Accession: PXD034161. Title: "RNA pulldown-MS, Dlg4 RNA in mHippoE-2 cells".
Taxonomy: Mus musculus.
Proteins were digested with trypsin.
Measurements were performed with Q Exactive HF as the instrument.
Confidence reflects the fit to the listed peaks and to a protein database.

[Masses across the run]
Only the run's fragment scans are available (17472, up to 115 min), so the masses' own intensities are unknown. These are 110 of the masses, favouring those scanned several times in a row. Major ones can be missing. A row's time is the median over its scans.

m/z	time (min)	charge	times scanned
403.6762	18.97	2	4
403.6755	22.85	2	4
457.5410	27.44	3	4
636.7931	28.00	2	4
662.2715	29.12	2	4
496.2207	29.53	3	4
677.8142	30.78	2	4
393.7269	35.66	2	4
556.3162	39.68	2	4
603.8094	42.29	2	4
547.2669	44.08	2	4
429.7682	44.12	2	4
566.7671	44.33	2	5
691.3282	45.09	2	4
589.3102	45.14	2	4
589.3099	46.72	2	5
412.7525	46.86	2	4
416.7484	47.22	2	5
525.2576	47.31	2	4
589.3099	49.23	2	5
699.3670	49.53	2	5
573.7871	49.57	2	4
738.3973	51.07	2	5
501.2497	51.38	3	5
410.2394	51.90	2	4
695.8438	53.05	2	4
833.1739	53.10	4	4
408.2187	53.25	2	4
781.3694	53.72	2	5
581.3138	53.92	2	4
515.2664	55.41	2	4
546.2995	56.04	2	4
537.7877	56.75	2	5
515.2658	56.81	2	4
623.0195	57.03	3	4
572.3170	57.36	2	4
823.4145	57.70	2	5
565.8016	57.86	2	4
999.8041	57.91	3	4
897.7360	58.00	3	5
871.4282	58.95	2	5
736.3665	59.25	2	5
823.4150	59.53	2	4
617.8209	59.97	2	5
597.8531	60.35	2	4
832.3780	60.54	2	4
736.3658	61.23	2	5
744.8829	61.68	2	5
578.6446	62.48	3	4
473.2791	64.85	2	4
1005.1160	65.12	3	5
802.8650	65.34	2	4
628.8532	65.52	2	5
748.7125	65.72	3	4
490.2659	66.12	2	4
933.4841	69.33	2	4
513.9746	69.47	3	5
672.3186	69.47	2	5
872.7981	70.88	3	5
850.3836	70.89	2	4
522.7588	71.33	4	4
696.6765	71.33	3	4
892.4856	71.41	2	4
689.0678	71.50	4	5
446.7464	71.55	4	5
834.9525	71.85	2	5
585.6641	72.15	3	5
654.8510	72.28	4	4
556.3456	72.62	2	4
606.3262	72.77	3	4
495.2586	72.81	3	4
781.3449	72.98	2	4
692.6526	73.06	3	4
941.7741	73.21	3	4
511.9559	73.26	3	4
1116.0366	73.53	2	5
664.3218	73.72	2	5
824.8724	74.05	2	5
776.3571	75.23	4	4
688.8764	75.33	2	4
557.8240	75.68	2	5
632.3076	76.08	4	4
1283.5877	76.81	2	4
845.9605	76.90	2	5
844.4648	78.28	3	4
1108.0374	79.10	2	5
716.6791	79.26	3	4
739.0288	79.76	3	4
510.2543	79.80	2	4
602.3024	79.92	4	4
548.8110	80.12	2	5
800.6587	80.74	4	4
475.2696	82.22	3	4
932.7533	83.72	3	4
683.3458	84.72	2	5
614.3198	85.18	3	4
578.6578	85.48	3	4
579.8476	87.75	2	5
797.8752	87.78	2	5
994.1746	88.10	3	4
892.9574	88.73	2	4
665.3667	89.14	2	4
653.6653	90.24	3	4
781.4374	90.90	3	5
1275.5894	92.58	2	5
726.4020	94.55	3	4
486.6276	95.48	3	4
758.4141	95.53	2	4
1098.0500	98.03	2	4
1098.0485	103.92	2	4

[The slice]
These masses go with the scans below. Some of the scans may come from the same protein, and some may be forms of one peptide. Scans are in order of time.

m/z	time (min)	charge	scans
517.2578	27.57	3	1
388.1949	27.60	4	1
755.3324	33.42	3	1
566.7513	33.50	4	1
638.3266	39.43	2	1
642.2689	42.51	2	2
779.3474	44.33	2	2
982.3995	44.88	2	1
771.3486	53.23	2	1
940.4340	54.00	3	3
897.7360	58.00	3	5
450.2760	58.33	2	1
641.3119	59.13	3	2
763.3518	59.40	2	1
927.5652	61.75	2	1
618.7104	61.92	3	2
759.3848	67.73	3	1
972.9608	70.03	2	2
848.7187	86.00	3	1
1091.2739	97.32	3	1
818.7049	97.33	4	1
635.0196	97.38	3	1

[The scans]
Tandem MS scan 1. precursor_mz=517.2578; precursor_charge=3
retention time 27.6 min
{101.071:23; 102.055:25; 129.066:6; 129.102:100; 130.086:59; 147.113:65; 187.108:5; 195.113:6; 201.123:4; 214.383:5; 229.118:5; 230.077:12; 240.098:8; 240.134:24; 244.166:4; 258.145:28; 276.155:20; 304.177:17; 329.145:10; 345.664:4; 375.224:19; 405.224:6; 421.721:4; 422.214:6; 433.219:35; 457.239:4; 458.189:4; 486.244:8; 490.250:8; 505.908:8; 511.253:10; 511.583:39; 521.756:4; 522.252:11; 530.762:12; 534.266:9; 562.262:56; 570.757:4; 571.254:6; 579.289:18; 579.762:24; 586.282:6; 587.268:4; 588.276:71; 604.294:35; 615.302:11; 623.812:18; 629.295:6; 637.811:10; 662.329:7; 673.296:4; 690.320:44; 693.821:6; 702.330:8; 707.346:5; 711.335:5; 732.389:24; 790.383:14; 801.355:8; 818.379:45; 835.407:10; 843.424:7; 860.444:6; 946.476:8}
Top hit: RFEEQQKNDVEK
Confidence: 0.99
From: Zinc finger CCHC domain-containing protein 8 (Zcchc8, Q9CYA6)
Fragment assignments:
{101.071:23 Imm-Q; 102.055:25 Imm-E; 129.066:6 ?; 129.102:100 y1-H2O; 130.086:59 y1-NH3; 147.113:65 y1; 187.108:5 ?; 195.113:6 ?; 201.123:4 VE-CO internal; 214.383:5 ?; 229.118:5 VE internal; 230.077:12 ND internal; 240.098:8 ?; 240.134:24 ?; 244.166:4 ?; 258.145:28 y2-H2O; 276.155:20 y2; 304.177:17 b2; 329.145:10 NDV internal; 345.664:4 b5²⁺; 375.224:19 y3; 405.224:6 a3; 421.721:4 y7-H2O²⁺; 422.214:6 y7-NH3²⁺; 433.219:35 b3; 457.239:4 KNDV internal; 458.189:4 NDVE internal; 486.244:8 y8-NH3²⁺; 490.250:8 y4; 505.908:8 ?; 511.253:10 parent-H2O³⁺; 511.583:39 parent-NH3³⁺; 521.756:4 b8-H2O²⁺; 522.252:11 b8-NH3²⁺; 530.762:12 b8²⁺; 534.266:9 a4; 562.262:56 b4; 570.757:4 ?; 571.254:6 ?; 579.289:18 ?; 579.762:24 b9-NH3²⁺; 586.282:6 y5-H2O; 587.268:4 y5-NH3; 588.276:71 b9²⁺; 604.294:35 y5; 615.302:11 ?; 623.812:18 ?; 629.295:6 b10-NH3²⁺; 637.811:10 b10²⁺; 662.329:7 a5; 673.296:4 b5-NH3; 690.320:44 b5; 693.821:6 b11-NH3²⁺; 702.330:8 b11²⁺; 707.346:5 ?; 711.335:5 ?; 732.389:24 y6; 790.383:14 a6; 801.355:8 b6-NH3; 818.379:45 b6; 835.407:10 ?; 843.424:7 y7-NH3; 860.444:6 y7; 946.476:8 b7}

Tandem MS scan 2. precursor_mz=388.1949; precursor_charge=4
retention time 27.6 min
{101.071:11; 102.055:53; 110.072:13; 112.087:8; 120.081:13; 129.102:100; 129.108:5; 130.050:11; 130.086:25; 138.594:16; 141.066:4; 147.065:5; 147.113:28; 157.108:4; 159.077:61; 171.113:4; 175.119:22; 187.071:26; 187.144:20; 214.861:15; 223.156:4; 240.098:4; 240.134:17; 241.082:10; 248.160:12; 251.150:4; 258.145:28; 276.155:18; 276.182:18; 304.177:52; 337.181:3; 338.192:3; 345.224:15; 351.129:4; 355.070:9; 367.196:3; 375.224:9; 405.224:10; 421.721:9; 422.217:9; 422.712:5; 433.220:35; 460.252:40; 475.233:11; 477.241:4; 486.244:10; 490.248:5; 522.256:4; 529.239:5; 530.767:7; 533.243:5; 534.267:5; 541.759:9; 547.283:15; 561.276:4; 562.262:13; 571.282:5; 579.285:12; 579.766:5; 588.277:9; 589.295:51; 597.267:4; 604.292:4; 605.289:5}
The same neutral mass as scan 1, at another charge and at about the same time. Recurring here: scan 1's b4, b8²⁺, b9²⁺, y1, y2, y3, y4 and y5.
Top hit: RFEEQQKNDVEK
Confidence: 0.99
From: Zinc finger CCHC domain-containing protein 8 (Zcchc8, Q9CYA6)
Fragment assignments:
{101.071:11 Imm-Q; 102.055:53 Imm-E; 110.072:13 ?; 112.087:8 Imm-R-NH3; 120.081:13 Imm-F; 129.102:100 y1-H2O; 129.108:5 ?; 130.050:11 ?; 130.086:25 y1-NH3; 138.594:16 ?; 141.066:4 ?; 147.065:5 ?; 147.113:28 y1; 157.108:4 ?; 159.077:61 ?; 171.113:4 ?; 175.119:22 ?; 187.071:26 ?; 187.144:20 ?; 214.861:15 ?; 223.156:4 ?; 240.098:4 ?; 240.134:17 ?; 241.082:10 ?; 248.160:12 ?; 251.150:4 ?; 258.145:28 y2-H2O; 276.155:18 y2; 276.182:18 a2; 304.177:52 b2; 337.181:3 ?; 338.192:3 ?; 345.224:15 ?; 351.129:4 ?; 355.070:9 ?; 367.196:3 ?; 375.224:9 y3; 405.224:10 a3; 421.721:9 y7-H2O²⁺; 422.217:9 y7-NH3²⁺; 422.712:5 ?; 433.220:35 b3; 460.252:40 ?; 475.233:11 ?; 477.241:4 ?; 486.244:10 y8-NH3²⁺; 490.248:5 y4; 522.256:4 ?; 529.239:5 ?; 530.767:7 b8²⁺; 533.243:5 ?; 534.267:5 a4; 541.759:9 ?; 547.283:15 ?; 561.276:4 ?; 562.262:13 b4; 571.282:5 ?; 579.285:12 ?; 579.766:5 b9-NH3²⁺; 588.277:9 b9²⁺; 589.295:51 ?; 597.267:4 ?; 604.292:4 y5; 605.289:5 ?}

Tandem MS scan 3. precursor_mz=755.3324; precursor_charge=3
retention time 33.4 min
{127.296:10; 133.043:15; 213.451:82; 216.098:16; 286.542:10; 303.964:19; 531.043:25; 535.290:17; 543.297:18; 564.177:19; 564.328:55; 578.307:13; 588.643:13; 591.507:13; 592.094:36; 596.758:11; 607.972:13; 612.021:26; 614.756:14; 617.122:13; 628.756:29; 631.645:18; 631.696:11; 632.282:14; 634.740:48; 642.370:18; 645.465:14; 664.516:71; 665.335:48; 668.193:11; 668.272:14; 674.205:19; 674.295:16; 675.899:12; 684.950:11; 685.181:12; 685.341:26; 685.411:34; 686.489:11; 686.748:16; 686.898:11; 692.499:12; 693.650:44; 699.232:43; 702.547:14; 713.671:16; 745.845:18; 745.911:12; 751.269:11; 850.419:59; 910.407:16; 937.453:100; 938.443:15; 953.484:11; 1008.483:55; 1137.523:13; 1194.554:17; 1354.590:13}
Top hit: RKEYM[Oxidation]DAC[Carbamidomethyl]GEASGQSFQQR
Confidence: 0.90
From: Zinc finger CCHC domain-containing protein 8 (Zcchc8, Q9CYA6)
Fragment assignments:
{127.296:10 ?; 133.043:15 Imm-C(cam); 213.451:82 ?; 216.098:16 ASG internal; 286.542:10 ?; 303.964:19 ?; 531.043:25 ?; 535.290:17 ?; 543.297:18 ?; 564.177:19 ?; 564.328:55 ?; 578.307:13 y4; 588.643:13 ?; 591.507:13 ?; 592.094:36 ?; 596.758:11 ?; 607.972:13 ?; 612.021:26 ?; 614.756:14 ?; 617.122:13 ?; 628.756:29 b10²⁺; 631.645:18 ?; 631.696:11 ?; 632.282:14 ?; 634.740:48 ?; 642.370:18 ?; 645.465:14 ?; 664.516:71 ?; 665.335:48 y5; 668.193:11 ?; 668.272:14 ?; 674.205:19 ?; 674.295:16 ?; 675.899:12 ?; 684.950:11 ?; 685.181:12 ?; 685.341:26 ?; 685.411:34 ?; 686.489:11 ?; 686.748:16 ?; 686.898:11 ?; 692.499:12 ?; 693.650:44 ?; 699.232:43 ?; 702.547:14 ?; 713.671:16 ?; 745.845:18 ?; 745.911:12 ?; 751.269:11 ?; 850.419:59 y7; 910.407:16 b7; 937.453:100 y8; 938.443:15 ?; 953.484:11 ?; 1008.483:55 y9; 1137.523:13 y10; 1194.554:17 y11; 1354.590:13 y12}

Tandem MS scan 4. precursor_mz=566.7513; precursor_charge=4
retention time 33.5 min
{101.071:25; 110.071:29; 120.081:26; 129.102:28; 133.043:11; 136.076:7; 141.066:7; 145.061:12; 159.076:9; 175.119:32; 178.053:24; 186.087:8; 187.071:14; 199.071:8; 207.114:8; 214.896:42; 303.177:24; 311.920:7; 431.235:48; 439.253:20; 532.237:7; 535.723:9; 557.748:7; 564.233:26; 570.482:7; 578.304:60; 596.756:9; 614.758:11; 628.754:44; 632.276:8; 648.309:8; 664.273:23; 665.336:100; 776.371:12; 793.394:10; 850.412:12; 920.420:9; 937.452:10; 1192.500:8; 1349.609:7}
Same neutral mass as scan 3, at another charge and at about the same time. Recurring here: that scan's b10²⁺, y4, y5, y7 and y8.
Top hit: RKEYM[Oxidation]DAC[Carbamidomethyl]GEASGQSFQQR
Confidence: 0.99
From: Zinc finger CCHC domain-containing protein 8 (Zcchc8, Q9CYA6)
Fragment assignments:
{101.071:25 Imm-Q; 110.071:29 ?; 120.081:26 Imm-F; 129.102:28 ?; 133.043:11 Imm-C(cam); 136.076:7 Imm-Y; 141.066:7 AS-H2O internal; 145.061:12 SG internal; 159.076:9 AS internal; 175.119:32 y1; 178.053:24 ?; 186.087:8 GQ internal; 187.071:14 DA internal; 199.071:8 ?; 207.114:8 ?; 214.896:42 ?; 303.177:24 y2; 311.920:7 ?; 431.235:48 y3; 439.253:20 ?; 532.237:7 ?; 535.723:9 b8²⁺; 557.748:7 ?; 564.233:26 b9²⁺; 570.482:7 ?; 578.304:60 y4; 596.756:9 ?; 614.758:11 ?; 628.754:44 b10²⁺; 632.276:8 ?; 648.309:8 y5-NH3; 664.273:23 b11²⁺; 665.336:100 y5; 776.371:12 y6-NH3; 793.394:10 y6; 850.412:12 y7; 920.420:9 y8-NH3; 937.452:10 y8; 1192.500:8 b10-CH4SO; 1349.609:7 ?}

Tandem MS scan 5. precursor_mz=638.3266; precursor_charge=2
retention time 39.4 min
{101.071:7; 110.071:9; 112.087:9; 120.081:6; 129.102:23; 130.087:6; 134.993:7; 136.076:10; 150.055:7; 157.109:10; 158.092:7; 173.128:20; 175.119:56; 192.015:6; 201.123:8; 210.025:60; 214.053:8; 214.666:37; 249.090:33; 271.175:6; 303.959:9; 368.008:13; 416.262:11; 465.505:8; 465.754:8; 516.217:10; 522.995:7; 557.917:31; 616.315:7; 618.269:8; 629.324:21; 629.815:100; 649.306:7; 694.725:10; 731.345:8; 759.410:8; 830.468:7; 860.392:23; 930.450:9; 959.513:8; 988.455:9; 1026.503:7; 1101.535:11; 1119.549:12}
Top hit: RC[Carbamidomethyl]EATIEQLR
Confidence: 0.99
From: Zinc finger CCHC domain-containing protein 8 (Zcchc8, Q9CYA6)
Fragment assignments:
{101.071:7 Imm-Q; 110.071:9 ?; 112.087:9 Imm-R-NH3; 120.081:6 ?; 129.102:23 ?; 130.087:6 ?; 134.993:7 ?; 136.076:10 ?; 150.055:7 ?; 157.109:10 y1-H2O; 158.092:7 y1-NH3; 173.128:20 ?; 175.119:56 y1; 192.015:6 ?; 201.123:8 ?; 210.025:60 ?; 214.053:8 ?; 214.666:37 ?; 249.090:33 ?; 271.175:6 y2-NH3; 303.959:9 ?; 368.008:13 ?; 416.262:11 y3; 465.505:8 ?; 465.754:8 ?; 516.217:10 ?; 522.995:7 ?; 557.917:31 ?; 616.315:7 ?; 618.269:8 b5; 629.324:21 parent-H2O²⁺; 629.815:100 parent-NH3²⁺; 649.306:7 ?; 694.725:10 ?; 731.345:8 b6; 759.410:8 ?; 830.468:7 y7; 860.392:23 b7; 930.450:9 ?; 959.513:8 y8; 988.455:9 b8; 1026.503:7 ?; 1101.535:11 b9; 1119.549:12 y9}

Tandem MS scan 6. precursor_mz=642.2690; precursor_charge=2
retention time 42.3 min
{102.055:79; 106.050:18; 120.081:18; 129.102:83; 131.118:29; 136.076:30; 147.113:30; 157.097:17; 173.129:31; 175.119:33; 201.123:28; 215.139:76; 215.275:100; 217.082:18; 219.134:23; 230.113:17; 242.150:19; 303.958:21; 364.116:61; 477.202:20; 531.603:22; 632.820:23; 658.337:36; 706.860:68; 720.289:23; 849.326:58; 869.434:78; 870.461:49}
Top hit: TDM[Oxidation]IDQEESIS
Confidence: 0.99
From: Translin-associated protein X (Tsnax, Q9QZE7)
Fragment assignments:
{102.055:79 Imm-E; 106.050:18 y1; 120.081:18 ?; 129.102:83 ?; 131.118:29 ?; 136.076:30 ?; 147.113:30 ?; 157.097:17 ?; 173.129:31 ?; 175.119:33 ?; 201.123:28 y2-H2O; 215.139:76 ?; 215.275:100 ?; 217.082:18 b2; 219.134:23 y2; 230.113:17 ?; 242.150:19 ?; 303.958:21 ?; 364.116:61 b3; 477.202:20 b4; 531.603:22 ?; 632.820:23 ?; 658.337:36 ?; 706.860:68 ?; 720.289:23 b6; 849.326:58 b7; 869.434:78 ?; 870.461:49 ?}

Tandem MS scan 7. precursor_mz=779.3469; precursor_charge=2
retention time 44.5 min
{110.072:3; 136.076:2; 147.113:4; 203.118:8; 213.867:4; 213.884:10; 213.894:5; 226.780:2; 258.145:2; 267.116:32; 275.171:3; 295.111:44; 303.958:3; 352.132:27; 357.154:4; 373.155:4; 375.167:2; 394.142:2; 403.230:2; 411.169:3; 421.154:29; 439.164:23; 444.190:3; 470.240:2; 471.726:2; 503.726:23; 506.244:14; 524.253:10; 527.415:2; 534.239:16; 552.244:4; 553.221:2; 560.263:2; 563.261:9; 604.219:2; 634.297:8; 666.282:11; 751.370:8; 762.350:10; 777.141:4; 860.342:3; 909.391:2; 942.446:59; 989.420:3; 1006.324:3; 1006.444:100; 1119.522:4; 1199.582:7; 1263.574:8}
Top hit: M[Oxidation]FGSIPM[Oxidation]QAC[Carbamidomethyl]QQK
Confidence: 0.99
From: Zinc finger CCHC domain-containing protein 8 (Zcchc8, Q9CYA6)
Fragment assignments:
{110.072:3 ?; 136.076:2 ?; 147.113:4 y1; 203.118:8 ?; 213.867:4 ?; 213.884:10 ?; 213.894:5 ?; 226.780:2 ?; 258.145:2 y2-NH3; 267.116:32 a2; 275.171:3 y2; 295.111:44 b2; 303.958:3 ?; 352.132:27 b3; 357.154:4 ?; 373.155:4 PM[Oxidation]Q internal; 375.167:2 b4-CH4SO; 394.142:2 ?; 403.230:2 y3; 411.169:3 a4; 421.154:29 b4-H2O; 439.164:23 b4; 444.190:3 PM[Oxidation]QA internal; 470.240:2 ?; 471.726:2 y8-CH4SO²⁺; 503.726:23 y8²⁺; 506.244:14 ?; 524.253:10 a5; 527.415:2 ?; 534.239:16 b5-H2O; 552.244:4 b5; 553.221:2 ?; 560.263:2 y9²⁺; 563.261:9 y4; 604.219:2 PM[Oxidation]QAC[Carbamidomethyl] internal; 634.297:8 y5; 666.282:11 ?; 751.370:8 ?; 762.350:10 y6; 777.141:4 ?; 860.342:3 ?; 909.391:2 y7; 942.446:59 y8-CH4SO; 989.420:3 y8-NH3; 1006.324:3 ?; 1006.444:100 y8; 1119.522:4 y9; 1199.582:7 y11-CH4SO; 1263.574:8 y11}

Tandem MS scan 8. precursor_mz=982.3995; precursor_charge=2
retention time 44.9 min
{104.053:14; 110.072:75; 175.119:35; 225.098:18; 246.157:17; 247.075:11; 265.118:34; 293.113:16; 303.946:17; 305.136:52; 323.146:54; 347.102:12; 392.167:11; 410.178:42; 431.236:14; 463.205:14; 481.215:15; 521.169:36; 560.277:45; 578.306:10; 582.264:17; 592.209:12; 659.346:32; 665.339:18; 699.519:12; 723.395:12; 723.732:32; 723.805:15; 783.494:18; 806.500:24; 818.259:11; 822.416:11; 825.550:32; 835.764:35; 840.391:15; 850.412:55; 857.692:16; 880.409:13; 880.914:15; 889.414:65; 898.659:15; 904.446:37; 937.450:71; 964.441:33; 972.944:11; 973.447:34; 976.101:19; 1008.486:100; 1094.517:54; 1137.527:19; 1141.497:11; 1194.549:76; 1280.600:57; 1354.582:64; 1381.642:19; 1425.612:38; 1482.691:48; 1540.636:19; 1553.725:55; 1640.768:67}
Compared with scan 3, the neutral mass is about 300.19 Da lighter. Recurring here: scan 3's y4, y5, y7, y8, y9, y10, y11 and y12.
Top hit: EYMDAC[Carbamidomethyl]GEASGQSFQQR
Confidence: 0.99
From: Zinc finger CCHC domain-containing protein 8 (Zcchc8, Q9CYA6)
Fragment assignments:
{104.053:14 Imm-M; 110.072:75 ?; 175.119:35 y1; 225.098:18 ?; 246.157:17 ?; 247.075:11 ?; 265.118:34 a2; 293.113:16 b2; 303.946:17 ?; 305.136:52 ?; 323.146:54 ?; 347.102:12 DAC[Carbamidomethyl] internal; 392.167:11 ?; 410.178:42 ?; 431.236:14 y3; 463.205:14 ?; 481.215:15 ?; 521.169:36 b4-H2O; 560.277:45 ?; 578.306:10 y4; 582.264:17 ?; 592.209:12 b5-H2O; 659.346:32 ?; 665.339:18 y5; 699.519:12 ?; 723.395:12 ?; 723.732:32 ?; 723.805:15 ?; 783.494:18 ?; 806.500:24 ?; 818.259:11 ?; 822.416:11 ?; 825.550:32 ?; 835.764:35 ?; 840.391:15 ?; 850.412:55 y7; 857.692:16 ?; 880.409:13 ?; 880.914:15 ?; 889.414:65 ?; 898.659:15 ?; 904.446:37 ?; 937.450:71 y8; 964.441:33 ?; 972.944:11 ?; 973.447:34 ?; 976.101:19 ?; 1008.486:100 y9; 1094.517:54 ?; 1137.527:19 y10; 1141.497:11 ?; 1194.549:76 y11; 1280.600:57 ?; 1354.582:64 y12; 1381.642:19 ?; 1425.612:38 y13; 1482.691:48 ?; 1540.636:19 y14; 1553.725:55 ?; 1640.768:67 ?}

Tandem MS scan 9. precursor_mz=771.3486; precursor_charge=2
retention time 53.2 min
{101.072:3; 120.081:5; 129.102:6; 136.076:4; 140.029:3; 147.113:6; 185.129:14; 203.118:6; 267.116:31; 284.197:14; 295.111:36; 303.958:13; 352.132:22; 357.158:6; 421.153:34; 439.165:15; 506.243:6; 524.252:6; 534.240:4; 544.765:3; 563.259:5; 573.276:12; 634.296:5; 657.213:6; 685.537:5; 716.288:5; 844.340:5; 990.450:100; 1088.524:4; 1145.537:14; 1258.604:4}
Against scan 7, the neutral mass is about 16.00 Da lighter. The peaks in common include scan 7's b2, b3, b4, y1, y4 and y5. Shifted by that mass: that scan's y8 to 990.45.
Top hit: M[Oxidation]FGSIPMQAC[Carbamidomethyl]QQK
Confidence: 0.99
From: Zinc finger CCHC domain-containing protein 8 (Zcchc8, Q9CYA6)
Fragment assignments:
{101.072:3 Imm-Q; 120.081:5 Imm-F; 129.102:6 y1-H2O; 136.076:4 ?; 140.029:3 ?; 147.113:6 y1; 185.129:14 ?; 203.118:6 ?; 267.116:31 a2; 284.197:14 ?; 295.111:36 b2; 303.958:13 ?; 352.132:22 b3; 357.158:6 PMQ internal; 421.153:34 b4-H2O; 439.165:15 b4; 506.243:6 ?; 524.252:6 ?; 534.240:4 b5-H2O; 544.765:3 ?; 563.259:5 y4; 573.276:12 ?; 634.296:5 y5; 657.213:6 ?; 685.537:5 ?; 716.288:5 PMQAC[Carbamidomethyl]Q internal; 844.340:5 ?; 990.450:100 y8; 1088.524:4 ?; 1145.537:14 ?; 1258.604:4 ?}

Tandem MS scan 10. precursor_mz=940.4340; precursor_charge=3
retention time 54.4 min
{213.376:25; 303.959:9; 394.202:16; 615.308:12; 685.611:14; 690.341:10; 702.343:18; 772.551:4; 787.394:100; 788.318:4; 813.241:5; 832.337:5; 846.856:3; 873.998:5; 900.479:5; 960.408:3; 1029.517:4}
Top hit: KEGSAAASPADM[Oxidation]ELDSDVEIPPGSQSSK
Confidence: 0.60
From: Zinc finger CCHC domain-containing protein 8 (Zcchc8, Q9CYA6), if the peptide is right
Fragment assignments:
{213.376:25 ?; 303.959:9 ?; 394.202:16 y8²⁺; 615.308:12 b7; 685.611:14 ?; 690.341:10 y7; 702.343:18 b8; 772.551:4 ?; 787.394:100 y8; 788.318:4 ?; 813.241:5 ?; 832.337:5 ?; 846.856:3 ?; 873.998:5 ?; 900.479:5 y9; 960.408:3 b19²⁺; 1029.517:4 y10}

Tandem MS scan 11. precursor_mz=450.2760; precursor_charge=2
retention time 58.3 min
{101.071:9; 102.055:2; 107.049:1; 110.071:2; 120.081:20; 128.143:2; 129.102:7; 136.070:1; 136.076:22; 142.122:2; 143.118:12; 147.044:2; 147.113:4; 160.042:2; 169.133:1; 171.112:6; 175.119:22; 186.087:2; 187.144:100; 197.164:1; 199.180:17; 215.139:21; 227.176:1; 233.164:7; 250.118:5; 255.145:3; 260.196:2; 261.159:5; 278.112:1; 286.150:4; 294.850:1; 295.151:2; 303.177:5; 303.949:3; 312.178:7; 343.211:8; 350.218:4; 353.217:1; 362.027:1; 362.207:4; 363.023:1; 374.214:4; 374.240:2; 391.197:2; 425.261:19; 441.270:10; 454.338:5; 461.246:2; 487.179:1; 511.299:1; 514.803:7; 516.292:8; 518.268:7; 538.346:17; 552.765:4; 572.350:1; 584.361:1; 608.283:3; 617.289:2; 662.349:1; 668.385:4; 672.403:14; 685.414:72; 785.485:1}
Top hit: TIFLLHR
Confidence: 0.99
From: Translin-associated protein X (Tsnax, Q9QZE7)
Fragment assignments:
{101.071:9 ?; 102.055:2 ?; 107.049:1 ?; 110.071:2 Imm-H; 120.081:20 Imm-F; 128.143:2 ?; 129.102:7 ?; 136.070:1 ?; 136.076:22 ?; 142.122:2 ?; 143.118:12 ?; 147.044:2 ?; 147.113:4 ?; 160.042:2 ?; 169.133:1 ?; 171.112:6 ?; 175.119:22 y1; 186.087:2 ?; 187.144:100 a2; 197.164:1 ?; 199.180:17 LL-CO internal; 215.139:21 b2; 227.176:1 LL internal; 233.164:7 IF-CO internal; 250.118:5 ?; 255.145:3 ?; 260.196:2 ?; 261.159:5 IF internal; 278.112:1 ?; 286.150:4 ?; 294.850:1 ?; 295.151:2 y2-NH3; 303.177:5 ?; 303.949:3 ?; 312.178:7 y2; 343.211:8 y5²⁺; 350.218:4 ?; 353.217:1 ?; 362.027:1 ?; 362.207:4 b3; 363.023:1 ?; 374.214:4 ?; 374.240:2 ?; 391.197:2 ?; 425.261:19 y3; 441.270:10 parent-H2O²⁺; 454.338:5 ?; 461.246:2 ?; 487.179:1 ?; 511.299:1 FLLH internal; 514.803:7 ?; 516.292:8 ?; 518.268:7 ?; 538.346:17 y4; 552.765:4 ?; 572.350:1 ?; 584.361:1 ?; 608.283:3 ?; 617.289:2 ?; 662.349:1 ?; 668.385:4 y5-NH3; 672.403:14 ?; 685.414:72 y5; 785.485:1 ?}

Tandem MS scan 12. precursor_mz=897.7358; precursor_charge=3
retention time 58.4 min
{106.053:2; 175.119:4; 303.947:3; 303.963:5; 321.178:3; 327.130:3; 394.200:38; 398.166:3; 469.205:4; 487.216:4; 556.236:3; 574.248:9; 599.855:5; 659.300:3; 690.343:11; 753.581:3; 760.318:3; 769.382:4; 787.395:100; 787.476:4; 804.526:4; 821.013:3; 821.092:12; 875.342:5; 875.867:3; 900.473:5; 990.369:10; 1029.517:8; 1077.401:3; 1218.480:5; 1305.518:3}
Top hit: EGSAAASPADM[Oxidation]ELDSDVEIPPGSQSSK
Confidence: 0.90
From: Zinc finger CCHC domain-containing protein 8 (Zcchc8, Q9CYA6)
Fragment assignments:
{106.053:2 ?; 175.119:4 ?; 303.947:3 ?; 303.963:5 ?; 321.178:3 y3; 327.130:3 b4-H2O; 394.200:38 y8²⁺; 398.166:3 b5-H2O; 469.205:4 b6-H2O; 487.216:4 b6; 556.236:3 b7-H2O; 574.248:9 b7; 599.855:5 ?; 659.300:3 ?; 690.343:11 y7; 753.581:3 ?; 760.318:3 ?; 769.382:4 y8-H2O; 787.395:100 y8; 787.476:4 ?; 804.526:4 ?; 821.013:3 ?; 821.092:12 ?; 875.342:5 ?; 875.867:3 ?; 900.473:5 y9; 990.369:10 ?; 1029.517:8 y10; 1077.401:3 ?; 1218.480:5 ?; 1305.518:3 ?}

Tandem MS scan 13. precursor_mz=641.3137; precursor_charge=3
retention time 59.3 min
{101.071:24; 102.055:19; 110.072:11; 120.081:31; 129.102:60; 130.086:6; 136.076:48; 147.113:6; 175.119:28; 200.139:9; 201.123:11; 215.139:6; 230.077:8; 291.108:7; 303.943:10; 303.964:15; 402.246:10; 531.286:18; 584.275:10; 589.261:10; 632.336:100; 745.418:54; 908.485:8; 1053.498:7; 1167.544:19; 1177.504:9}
Top hit: unassigned

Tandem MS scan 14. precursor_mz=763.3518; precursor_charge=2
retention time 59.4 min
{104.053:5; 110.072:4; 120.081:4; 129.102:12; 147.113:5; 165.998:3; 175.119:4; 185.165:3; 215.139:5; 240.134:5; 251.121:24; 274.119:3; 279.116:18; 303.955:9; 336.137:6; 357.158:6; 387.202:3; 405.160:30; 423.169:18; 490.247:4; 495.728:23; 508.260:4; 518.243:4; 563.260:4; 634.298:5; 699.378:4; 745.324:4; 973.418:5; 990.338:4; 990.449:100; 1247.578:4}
Relative to scan 9, this peptide measures about 15.99 Da lighter. Recurring here: scan 9's y1, y4, y5 and y8. Moved by the same mass: that scan's b2 to 279.12, b3 to 336.14, b4 to 423.17.
Top hit: MFGSIPMQAC[Carbamidomethyl]QQK
Confidence: 0.99
From: Zinc finger CCHC domain-containing protein 8 (Zcchc8, Q9CYA6)
Fragment assignments:
{104.053:5 Imm-M; 110.072:4 ?; 120.081:4 Imm-F; 129.102:12 y1-H2O; 147.113:5 y1; 165.998:3 ?; 175.119:4 ?; 185.165:3 ?; 215.139:5 ?; 240.134:5 ?; 251.121:24 a2; 274.119:3 ?; 279.116:18 b2; 303.955:9 ?; 336.137:6 b3; 357.158:6 PMQ internal; 387.202:3 ?; 405.160:30 b4-H2O; 423.169:18 b4; 490.247:4 ?; 495.728:23 y8²⁺; 508.260:4 ?; 518.243:4 b5-H2O; 563.260:4 y4; 634.298:5 y5; 699.378:4 ?; 745.324:4 y6-NH3; 973.418:5 y8-NH3; 990.338:4 ?; 990.449:100 y8; 1247.578:4 y11}

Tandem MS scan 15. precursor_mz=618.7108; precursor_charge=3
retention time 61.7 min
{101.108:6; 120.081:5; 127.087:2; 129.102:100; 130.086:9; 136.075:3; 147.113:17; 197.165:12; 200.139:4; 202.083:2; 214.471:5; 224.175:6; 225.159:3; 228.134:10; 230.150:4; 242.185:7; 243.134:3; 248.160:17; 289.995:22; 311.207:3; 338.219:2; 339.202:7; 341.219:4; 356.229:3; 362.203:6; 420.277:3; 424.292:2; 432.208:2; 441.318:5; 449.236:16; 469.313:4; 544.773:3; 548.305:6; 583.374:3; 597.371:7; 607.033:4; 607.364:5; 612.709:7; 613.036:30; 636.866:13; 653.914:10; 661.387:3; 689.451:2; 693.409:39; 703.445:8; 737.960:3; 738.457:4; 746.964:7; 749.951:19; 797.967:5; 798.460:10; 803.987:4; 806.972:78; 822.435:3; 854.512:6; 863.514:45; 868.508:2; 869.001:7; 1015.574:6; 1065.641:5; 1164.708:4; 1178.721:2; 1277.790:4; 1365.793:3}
Top hit: KLNILTRPSGILVSNTK
Confidence: 0.99
From: Zinc finger CCHC domain-containing protein 8 (Zcchc8, Q9CYA6)
Fragment assignments:
{101.108:6 a1; 120.081:5 ?; 127.087:2 ?; 129.102:100 y1-H2O; 130.086:9 y1-NH3; 136.075:3 ?; 147.113:17 y1; 197.165:12 ?; 200.139:4 LN-CO internal; 202.083:2 SN internal; 214.471:5 ?; 224.175:6 b2-H2O; 225.159:3 b2-NH3; 228.134:10 LN internal; 230.150:4 y2-H2O; 242.185:7 b2; 243.134:3 ?; 248.160:17 y2; 289.995:22 ?; 311.207:3 ?; 338.219:2 b3-H2O; 339.202:7 b3-NH3; 341.219:4 LNI internal; 356.229:3 b3; 362.203:6 y3; 420.277:3 b7²⁺; 424.292:2 ?; 432.208:2 y4-NH3; 441.318:5 a4; 449.236:16 y4; 469.313:4 b4; 544.773:3 ?; 548.305:6 y5; 583.374:3 ?; 597.371:7 b11²⁺; 607.033:4 ?; 607.364:5 ?; 612.709:7 parent-H2O³⁺; 613.036:30 parent-NH3³⁺; 636.866:13 y12²⁺; 653.914:10 b12²⁺; 661.387:3 y6; 689.451:2 ?; 693.409:39 y13²⁺; 703.445:8 b13²⁺; 737.960:3 b14-H2O²⁺; 738.457:4 b14-NH3²⁺; 746.964:7 b14²⁺; 749.951:19 y14²⁺; 797.967:5 y15-H2O²⁺; 798.460:10 y15-NH3²⁺; 803.987:4 b15²⁺; 806.972:78 y15²⁺; 822.435:3 ?; 854.512:6 b16²⁺; 863.514:45 y16²⁺; 868.508:2 ?; 869.001:7 ?; 1015.574:6 y10; 1065.641:5 ?; 1164.708:4 ?; 1178.721:2 ?; 1277.790:4 ?; 1365.793:3 ?}

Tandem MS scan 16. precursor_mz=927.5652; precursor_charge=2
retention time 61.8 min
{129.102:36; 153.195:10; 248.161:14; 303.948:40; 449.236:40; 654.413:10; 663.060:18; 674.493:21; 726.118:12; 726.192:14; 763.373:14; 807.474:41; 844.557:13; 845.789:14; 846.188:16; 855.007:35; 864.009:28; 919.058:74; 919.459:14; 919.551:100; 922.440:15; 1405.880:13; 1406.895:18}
Top hit: KLNILTRPSGILVSNTK
Confidence: 0.60
From: Zinc finger CCHC domain-containing protein 8 (Zcchc8, Q9CYA6), if the peptide is right
Fragment assignments:
{129.102:36 y1-H2O; 153.195:10 ?; 248.161:14 y2; 303.948:40 ?; 449.236:40 y4; 654.413:10 ?; 663.060:18 ?; 674.493:21 ?; 726.118:12 ?; 726.192:14 ?; 763.373:14 ?; 807.474:41 ?; 844.557:13 ?; 845.789:14 ?; 846.188:16 ?; 855.007:35 y16-NH3²⁺; 864.009:28 ?; 919.058:74 parent-NH3²⁺; 919.459:14 ?; 919.551:100 parent-NH3²⁺ iso1; 922.440:15 ?; 1405.880:13 b13; 1406.895:18 b13 iso1}

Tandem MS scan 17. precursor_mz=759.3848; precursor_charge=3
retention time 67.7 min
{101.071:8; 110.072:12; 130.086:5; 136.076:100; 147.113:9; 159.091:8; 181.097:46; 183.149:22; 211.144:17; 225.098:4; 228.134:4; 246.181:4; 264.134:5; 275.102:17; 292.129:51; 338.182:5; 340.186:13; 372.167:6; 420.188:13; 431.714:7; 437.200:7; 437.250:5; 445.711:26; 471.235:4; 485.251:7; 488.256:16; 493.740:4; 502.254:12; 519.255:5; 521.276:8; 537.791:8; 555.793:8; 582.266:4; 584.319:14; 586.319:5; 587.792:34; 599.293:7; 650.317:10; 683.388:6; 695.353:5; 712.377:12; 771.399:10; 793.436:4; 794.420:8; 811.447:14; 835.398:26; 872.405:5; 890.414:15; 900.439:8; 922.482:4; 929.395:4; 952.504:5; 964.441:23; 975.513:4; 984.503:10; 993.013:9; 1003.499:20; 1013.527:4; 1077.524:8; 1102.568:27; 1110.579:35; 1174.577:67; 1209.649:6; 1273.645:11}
Top hit: YQQVFSHIVPLEGQEM[Oxidation]QVK
Confidence: 0.99
From: Zinc finger CCHC domain-containing protein 8 (Zcchc8, Q9CYA6)
Fragment assignments:
{101.071:8 Imm-Q; 110.072:12 Imm-H; 130.086:5 y1-NH3; 136.076:100 Imm-Y; 147.113:9 y1; 159.091:8 ?; 181.097:46 ?; 183.149:22 PL-CO internal; 211.144:17 PL internal; 225.098:4 SH internal; 228.134:4 QV internal; 246.181:4 y2; 264.134:5 a2; 275.102:17 b2-NH3; 292.129:51 b2; 338.182:5 SHI internal; 340.186:13 PLE internal; 372.167:6 FSH internal; 420.188:13 b3; 431.714:7 ?; 437.200:7 b7-NH3²⁺; 437.250:5 SHIV internal; 445.711:26 b7²⁺; 471.235:4 VFSH internal; 485.251:7 FSHI internal; 488.256:16 ?; 493.740:4 b8-NH3²⁺; 502.254:12 b8²⁺; 519.255:5 b4; 521.276:8 y4; 537.791:8 ?; 555.793:8 y10-CH4SO²⁺; 582.266:4 ?; 584.319:14 ?; 586.319:5 y5-CH4SO; 587.792:34 y10²⁺; 599.293:7 ?; 650.317:10 y5; 683.388:6 ?; 695.353:5 ?; 712.377:12 b12-H2O²⁺; 771.399:10 y7-CH4SO; 793.436:4 ?; 794.420:8 ?; 811.447:14 ?; 835.398:26 y7; 872.405:5 b7-H2O; 890.414:15 b7; 900.439:8 y8-CH4SO; 922.482:4 ?; 929.395:4 ?; 952.504:5 ?; 964.441:23 y8; 975.513:4 ?; 984.503:10 y17-NH3²⁺; 993.013:9 y17²⁺; 1003.499:20 b8; 1013.527:4 y9-CH4SO; 1077.524:8 y9; 1102.568:27 b9; 1110.579:35 y10-CH4SO; 1174.577:67 y10; 1209.649:6 y11-CH4SO; 1273.645:11 y11}

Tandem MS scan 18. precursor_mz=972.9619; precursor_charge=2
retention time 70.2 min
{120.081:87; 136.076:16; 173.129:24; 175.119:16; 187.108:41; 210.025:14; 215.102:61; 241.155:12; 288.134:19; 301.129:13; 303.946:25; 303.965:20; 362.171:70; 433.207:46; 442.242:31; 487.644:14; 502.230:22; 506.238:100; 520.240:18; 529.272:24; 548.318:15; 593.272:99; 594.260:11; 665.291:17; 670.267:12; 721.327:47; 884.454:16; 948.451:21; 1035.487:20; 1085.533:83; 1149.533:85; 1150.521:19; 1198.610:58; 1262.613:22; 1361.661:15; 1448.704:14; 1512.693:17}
Top hit: DVFASYLNSNIQSPSM[Oxidation]R
Confidence: 0.99
From: Zinc finger CCHC domain-containing protein 8 (Zcchc8, Q9CYA6)
Fragment assignments:
{120.081:87 Imm-F; 136.076:16 Imm-Y; 173.129:24 ?; 175.119:16 y1; 187.108:41 a2; 210.025:14 ?; 215.102:61 b2; 241.155:12 ?; 288.134:19 ?; 301.129:13 ?; 303.946:25 ?; 303.965:20 ?; 362.171:70 b3; 433.207:46 b4; 442.242:31 y4-CH4SO; 487.644:14 ?; 502.230:22 b5-H2O; 506.238:100 y4; 520.240:18 b5; 529.272:24 y5-CH4SO; 548.318:15 ?; 593.272:99 y5; 594.260:11 ?; 665.291:17 b6-H2O; 670.267:12 ?; 721.327:47 y6; 884.454:16 y8-CH4SO; 948.451:21 y8; 1035.487:20 y9; 1085.533:83 y10-CH4SO; 1149.533:85 y10; 1150.521:19 ?; 1198.610:58 y11-CH4SO; 1262.613:22 y11; 1361.661:15 ?; 1448.704:14 y13-CH4SO; 1512.693:17 ?}

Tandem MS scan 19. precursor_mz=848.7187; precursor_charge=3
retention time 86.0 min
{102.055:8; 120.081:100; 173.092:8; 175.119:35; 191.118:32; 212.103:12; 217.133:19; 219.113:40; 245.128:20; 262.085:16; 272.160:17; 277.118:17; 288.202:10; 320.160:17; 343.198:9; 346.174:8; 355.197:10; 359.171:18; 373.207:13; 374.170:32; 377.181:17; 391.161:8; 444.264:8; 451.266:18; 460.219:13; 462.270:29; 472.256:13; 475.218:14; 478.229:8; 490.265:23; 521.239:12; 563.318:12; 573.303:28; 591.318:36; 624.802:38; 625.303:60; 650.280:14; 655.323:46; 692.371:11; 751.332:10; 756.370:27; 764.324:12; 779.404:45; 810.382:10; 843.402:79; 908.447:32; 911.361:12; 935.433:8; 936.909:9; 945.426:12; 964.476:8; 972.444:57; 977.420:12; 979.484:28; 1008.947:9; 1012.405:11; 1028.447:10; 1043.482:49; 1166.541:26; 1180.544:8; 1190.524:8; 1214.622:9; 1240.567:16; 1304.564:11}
Top hit: FATGITPFEFENM[Oxidation]AESTGM[Oxidation]YLR
Confidence: 0.99
From: Zinc finger CCHC domain-containing protein 8 (Zcchc8, Q9CYA6)
Fragment assignments:
{102.055:8 Imm-E; 120.081:100 Imm-F; 173.092:8 AT internal; 175.119:35 y1; 191.118:32 a2; 212.103:12 ?; 217.133:19 PF-CO internal; 219.113:40 b2; 245.128:20 PF internal; 262.085:16 NM[Oxidation] internal; 272.160:17 TGI internal; 277.118:17 FE internal; 288.202:10 y2; 320.160:17 b3; 343.198:9 ATGI internal; 346.174:8 TPF internal; 355.197:10 ?; 359.171:18 b4-H2O; 373.207:13 TGIT internal; 374.170:32 PFE internal; 377.181:17 b4; 391.161:8 FEN internal; 444.264:8 ?; 451.266:18 y3; 460.219:13 ?; 462.270:29 a5; 472.256:13 b5-H2O; 475.218:14 TPFE internal; 478.229:8 ?; 490.265:23 b5; 521.239:12 PFEF internal; 563.318:12 a6; 573.303:28 b6-H2O; 591.318:36 b6; 624.802:38 ?; 625.303:60 ?; 650.280:14 PFEFE internal; 655.323:46 y5; 692.371:11 y6-CH4SO; 751.332:10 ?; 756.370:27 y6; 764.324:12 PFEFEN internal; 779.404:45 y7-CH4SO; 810.382:10 ?; 843.402:79 y7; 908.447:32 y8-CH4SO; 911.361:12 ?; 935.433:8 ?; 936.909:9 ?; 945.426:12 y16-CH4SO²⁺; 964.476:8 b9; 972.444:57 y8; 977.420:12 y16²⁺; 979.484:28 y9-CH4SO; 1008.947:9 ?; 1012.405:11 ?; 1028.447:10 ?; 1043.482:49 y9; 1166.541:26 ?; 1180.544:8 ?; 1190.524:8 y10; 1214.622:9 ?; 1240.567:16 y11-CH4SO; 1304.564:11 y11}

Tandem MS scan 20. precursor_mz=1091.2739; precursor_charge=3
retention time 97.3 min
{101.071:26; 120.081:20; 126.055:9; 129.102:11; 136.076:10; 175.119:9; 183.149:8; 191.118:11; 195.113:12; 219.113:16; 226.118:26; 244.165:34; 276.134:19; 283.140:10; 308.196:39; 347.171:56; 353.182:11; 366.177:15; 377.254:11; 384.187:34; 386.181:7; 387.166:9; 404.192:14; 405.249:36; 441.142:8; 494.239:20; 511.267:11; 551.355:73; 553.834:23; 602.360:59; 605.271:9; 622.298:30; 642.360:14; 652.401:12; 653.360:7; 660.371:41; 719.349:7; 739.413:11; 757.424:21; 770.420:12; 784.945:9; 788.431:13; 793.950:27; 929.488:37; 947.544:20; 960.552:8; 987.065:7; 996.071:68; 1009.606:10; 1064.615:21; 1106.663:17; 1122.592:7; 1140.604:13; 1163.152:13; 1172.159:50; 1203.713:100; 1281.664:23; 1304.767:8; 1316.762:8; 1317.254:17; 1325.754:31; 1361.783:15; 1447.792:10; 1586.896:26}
Top hit: AFQFQPPLPPGTPPPLPQGTPPPLFTPPLPK
Confidence: 0.99
From: Zinc finger CCHC domain-containing protein 8 (Zcchc8, Q9CYA6)
Fragment assignments:
{101.071:26 Imm-Q; 120.081:20 Imm-F; 126.055:9 ?; 129.102:11 y1-H2O; 136.076:10 ?; 175.119:9 ?; 183.149:8 ?; 191.118:11 a2; 195.113:12 PP internal; 219.113:16 b2; 226.118:26 QP internal; 244.165:34 y2; 276.134:19 FQ internal; 283.140:10 PQG internal; 308.196:39 PPL internal; 347.171:56 b3; 353.182:11 PPGT internal; 366.177:15 ?; 377.254:11 ?; 384.187:34 PQGT internal; 386.181:7 ?; 387.166:9 ?; 404.192:14 QFQ internal; 405.249:36 PPLP internal; 441.142:8 ?; 494.239:20 b4; 511.267:11 ?; 551.355:73 y5; 553.834:23 y10²⁺; 602.360:59 y11²⁺; 605.271:9 b5-NH3; 622.298:30 b5; 642.360:14 ?; 652.401:12 y6; 653.360:7 ?; 660.371:41 ?; 719.349:7 b6; 739.413:11 ?; 757.424:21 ?; 770.420:12 ?; 784.945:9 y15-H2O²⁺; 788.431:13 ?; 793.950:27 y15²⁺; 929.488:37 b8; 947.544:20 y18²⁺; 960.552:8 ?; 987.065:7 y19-H2O²⁺; 996.071:68 y19²⁺; 1009.606:10 y9; 1064.615:21 ?; 1106.663:17 y10; 1122.592:7 ?; 1140.604:13 ?; 1163.152:13 y23-H2O²⁺; 1172.159:50 y23²⁺; 1203.713:100 y11; 1281.664:23 b12; 1304.767:8 y12; 1316.762:8 ?; 1317.254:17 ?; 1325.754:31 y26²⁺; 1361.783:15 y13; 1447.792:10 ?; 1586.896:26 y15}

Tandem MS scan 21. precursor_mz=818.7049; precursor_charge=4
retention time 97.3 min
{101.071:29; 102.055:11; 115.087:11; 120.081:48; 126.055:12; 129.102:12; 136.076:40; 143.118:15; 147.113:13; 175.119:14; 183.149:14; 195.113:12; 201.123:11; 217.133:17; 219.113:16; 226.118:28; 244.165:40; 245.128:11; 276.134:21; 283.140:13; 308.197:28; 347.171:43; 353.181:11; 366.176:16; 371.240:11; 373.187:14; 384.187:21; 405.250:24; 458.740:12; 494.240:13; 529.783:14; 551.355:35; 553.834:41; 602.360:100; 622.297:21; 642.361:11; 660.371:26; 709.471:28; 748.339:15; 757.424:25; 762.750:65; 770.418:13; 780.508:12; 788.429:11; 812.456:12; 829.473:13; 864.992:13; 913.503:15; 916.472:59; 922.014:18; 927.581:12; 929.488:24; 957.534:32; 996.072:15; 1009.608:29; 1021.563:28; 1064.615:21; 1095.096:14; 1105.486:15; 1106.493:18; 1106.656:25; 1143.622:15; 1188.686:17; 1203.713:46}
Same neutral mass as scan 20, at another charge and at about the same time. The peaks in common include scan 20's y2, y5, y9, y10, y10²⁺, y11, y11²⁺ and y19²⁺.
Top hit: AFQFQPPLPPGTPPPLPQGTPPPLFTPPLPK
Confidence: 0.90
From: Zinc finger CCHC domain-containing protein 8 (Zcchc8, Q9CYA6)
Fragment assignments:
{101.071:29 Imm-Q; 102.055:11 ?; 115.087:11 ?; 120.081:48 Imm-F; 126.055:12 ?; 129.102:12 y1-H2O; 136.076:40 ?; 143.118:15 ?; 147.113:13 y1; 175.119:14 ?; 183.149:14 ?; 195.113:12 ?; 201.123:11 ?; 217.133:17 ?; 219.113:16 b2; 226.118:28 ?; 244.165:40 y2; 245.128:11 ?; 276.134:21 ?; 283.140:13 PQG internal; 308.197:28 PPL internal; 347.171:43 b3; 353.181:11 PPGT internal; 366.176:16 ?; 371.240:11 ?; 373.187:14 FQP internal; 384.187:21 PQGT internal; 405.250:24 PPLP internal; 458.740:12 ?; 494.240:13 b4; 529.783:14 ?; 551.355:35 y5; 553.834:41 y10²⁺; 602.360:100 y11²⁺; 622.297:21 b5; 642.361:11 ?; 660.371:26 ?; 709.471:28 ?; 748.339:15 ?; 757.424:25 ?; 762.750:65 ?; 770.418:13 ?; 780.508:12 ?; 788.429:11 ?; 812.456:12 ?; 829.473:13 ?; 864.992:13 ?; 913.503:15 ?; 916.472:59 ?; 922.014:18 ?; 927.581:12 ?; 929.488:24 b8; 957.534:32 ?; 996.072:15 y19²⁺; 1009.608:29 y9; 1021.563:28 ?; 1064.615:21 ?; 1095.096:14 ?; 1105.486:15 ?; 1106.493:18 ?; 1106.656:25 y10; 1143.622:15 ?; 1188.686:17 ?; 1203.713:46 y11}
Likely co-fragmented peptide: GLPFQANAQDIINFFAPLKPVR/3 at m/z 819.46, with y1 175.12, y3 371.24, y6 709.47, y7 780.51, y8 927.58, y10 1188.69

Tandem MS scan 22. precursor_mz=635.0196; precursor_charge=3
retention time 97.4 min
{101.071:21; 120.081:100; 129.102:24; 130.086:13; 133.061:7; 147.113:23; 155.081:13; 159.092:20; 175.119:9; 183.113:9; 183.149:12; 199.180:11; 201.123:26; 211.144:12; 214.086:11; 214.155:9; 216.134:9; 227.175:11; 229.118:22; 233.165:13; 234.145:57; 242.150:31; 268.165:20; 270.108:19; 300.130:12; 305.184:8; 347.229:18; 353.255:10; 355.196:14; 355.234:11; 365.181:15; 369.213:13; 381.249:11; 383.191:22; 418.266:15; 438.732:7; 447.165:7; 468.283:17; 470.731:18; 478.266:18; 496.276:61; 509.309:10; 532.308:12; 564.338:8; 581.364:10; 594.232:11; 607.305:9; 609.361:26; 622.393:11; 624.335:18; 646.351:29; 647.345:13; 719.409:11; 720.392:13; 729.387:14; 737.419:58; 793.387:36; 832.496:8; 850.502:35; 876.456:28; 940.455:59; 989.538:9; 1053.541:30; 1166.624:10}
Top hit: IDGPLLQILFM[Oxidation]NNAISK
Confidence: 0.99
From: Zinc finger CCHC domain-containing protein 8 (Zcchc8, Q9CYA6)
Fragment assignments:
{101.071:21 Imm-Q; 120.081:100 Imm-F; 129.102:24 y1-H2O; 130.086:13 y1-NH3; 133.061:7 ?; 147.113:23 y1; 155.081:13 GP internal; 159.092:20 ?; 175.119:9 ?; 183.113:9 ?; 183.149:12 PL-CO internal; 199.180:11 LL-CO internal; 201.123:26 a2; 211.144:12 PL internal; 214.086:11 ?; 214.155:9 LQ-CO internal; 216.134:9 y2-H2O; 227.175:11 LL internal; 229.118:22 b2; 233.165:13 ?; 234.145:57 y2; 242.150:31 LQ internal; 268.165:20 GPL internal; 270.108:19 DGP internal; 300.130:12 NNA internal; 305.184:8 ?; 347.229:18 y3; 353.255:10 ?; 355.196:14 a4; 355.234:11 LLQ internal; 365.181:15 b4-H2O; 369.213:13 ?; 381.249:11 GPLL internal; 383.191:22 b4; 418.266:15 y4; 438.732:7 y8-CH4SO²⁺; 447.165:7 M[Oxidation]NNA internal; 468.283:17 a5; 470.731:18 y8²⁺; 478.266:18 b5-H2O; 496.276:61 b5; 509.309:10 ?; 532.308:12 y5; 564.338:8 ?; 581.364:10 a6; 594.232:11 ?; 607.305:9 ?; 609.361:26 b6; 622.393:11 ?; 624.335:18 ?; 646.351:29 y6; 647.345:13 ?; 719.409:11 b7-H2O; 720.392:13 b7-NH3; 729.387:14 y7-CH4SO; 737.419:58 b7; 793.387:36 y7; 832.496:8 b8-H2O; 850.502:35 b8; 876.456:28 y8-CH4SO; 940.455:59 y8; 989.538:9 y9-CH4SO; 1053.541:30 y9; 1166.624:10 y10}

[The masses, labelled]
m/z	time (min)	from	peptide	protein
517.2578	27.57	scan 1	RFEEQQKNDVEK	Zcchc8
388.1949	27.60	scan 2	RFEEQQKNDVEK	Zcchc8
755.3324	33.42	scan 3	RKEYM[Oxidation]DAC[Carbamidomethyl]GEASGQSFQQR	Zcchc8
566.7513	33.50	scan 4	RKEYM[Oxidation]DAC[Carbamidomethyl]GEASGQSFQQR	Zcchc8
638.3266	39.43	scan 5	RC[Carbamidomethyl]EATIEQLR	Zcchc8
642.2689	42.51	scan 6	TDM[Oxidation]IDQEESIS	Tsnax
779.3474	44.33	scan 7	M[Oxidation]FGSIPM[Oxidation]QAC[Carbamidomethyl]QQK	Zcchc8
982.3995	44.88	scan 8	EYMDAC[Carbamidomethyl]GEASGQSFQQR	Zcchc8
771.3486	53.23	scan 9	M[Oxidation]FGSIPMQAC[Carbamidomethyl]QQK	Zcchc8
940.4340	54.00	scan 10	KEGSAAASPADM[Oxidation]ELDSDVEIPPGSQSSK (uncertain)	Zcchc8, if the peptide is right
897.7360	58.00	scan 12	EGSAAASPADM[Oxidation]ELDSDVEIPPGSQSSK	Zcchc8
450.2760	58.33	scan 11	TIFLLHR	Tsnax
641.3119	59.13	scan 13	not assigned	-
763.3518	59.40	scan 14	MFGSIPMQAC[Carbamidomethyl]QQK	Zcchc8
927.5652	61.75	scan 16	KLNILTRPSGILVSNTK (uncertain)	Zcchc8, if the peptide is right
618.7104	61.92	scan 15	KLNILTRPSGILVSNTK	Zcchc8
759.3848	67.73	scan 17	YQQVFSHIVPLEGQEM[Oxidation]QVK	Zcchc8
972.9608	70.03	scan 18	DVFASYLNSNIQSPSM[Oxidation]R	Zcchc8
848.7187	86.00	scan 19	FATGITPFEFENM[Oxidation]AESTGM[Oxidation]YLR	Zcchc8
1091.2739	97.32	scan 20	AFQFQPPLPPGTPPPLPQGTPPPLFTPPLPK	Zcchc8
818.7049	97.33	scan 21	AFQFQPPLPPGTPPPLPQGTPPPLFTPPLPK	Zcchc8
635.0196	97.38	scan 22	IDGPLLQILFM[Oxidation]NNAISK	Zcchc8

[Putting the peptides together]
- Scans 1, 2, 3, 4, 5, 7, 8, 9, 12, 14, 15, 17, 18, 19, 20, 21 and 22: 12 peptides of Zinc finger CCHC domain-containing protein 8 (Zcchc8, Q9CYA6). These scans cover residues 58-67, 76-109, 125-136, 206-224, 258-276, 386-415, 436-493 and 668-689 of its 709 residues. Scans 10 and 16 may belong here too.
- Scans 6 and 11: 2 peptides of Translin-associated protein X (Tsnax, Q9QZE7). These scans cover residues 70-76 and 280-290 of its 290 residues.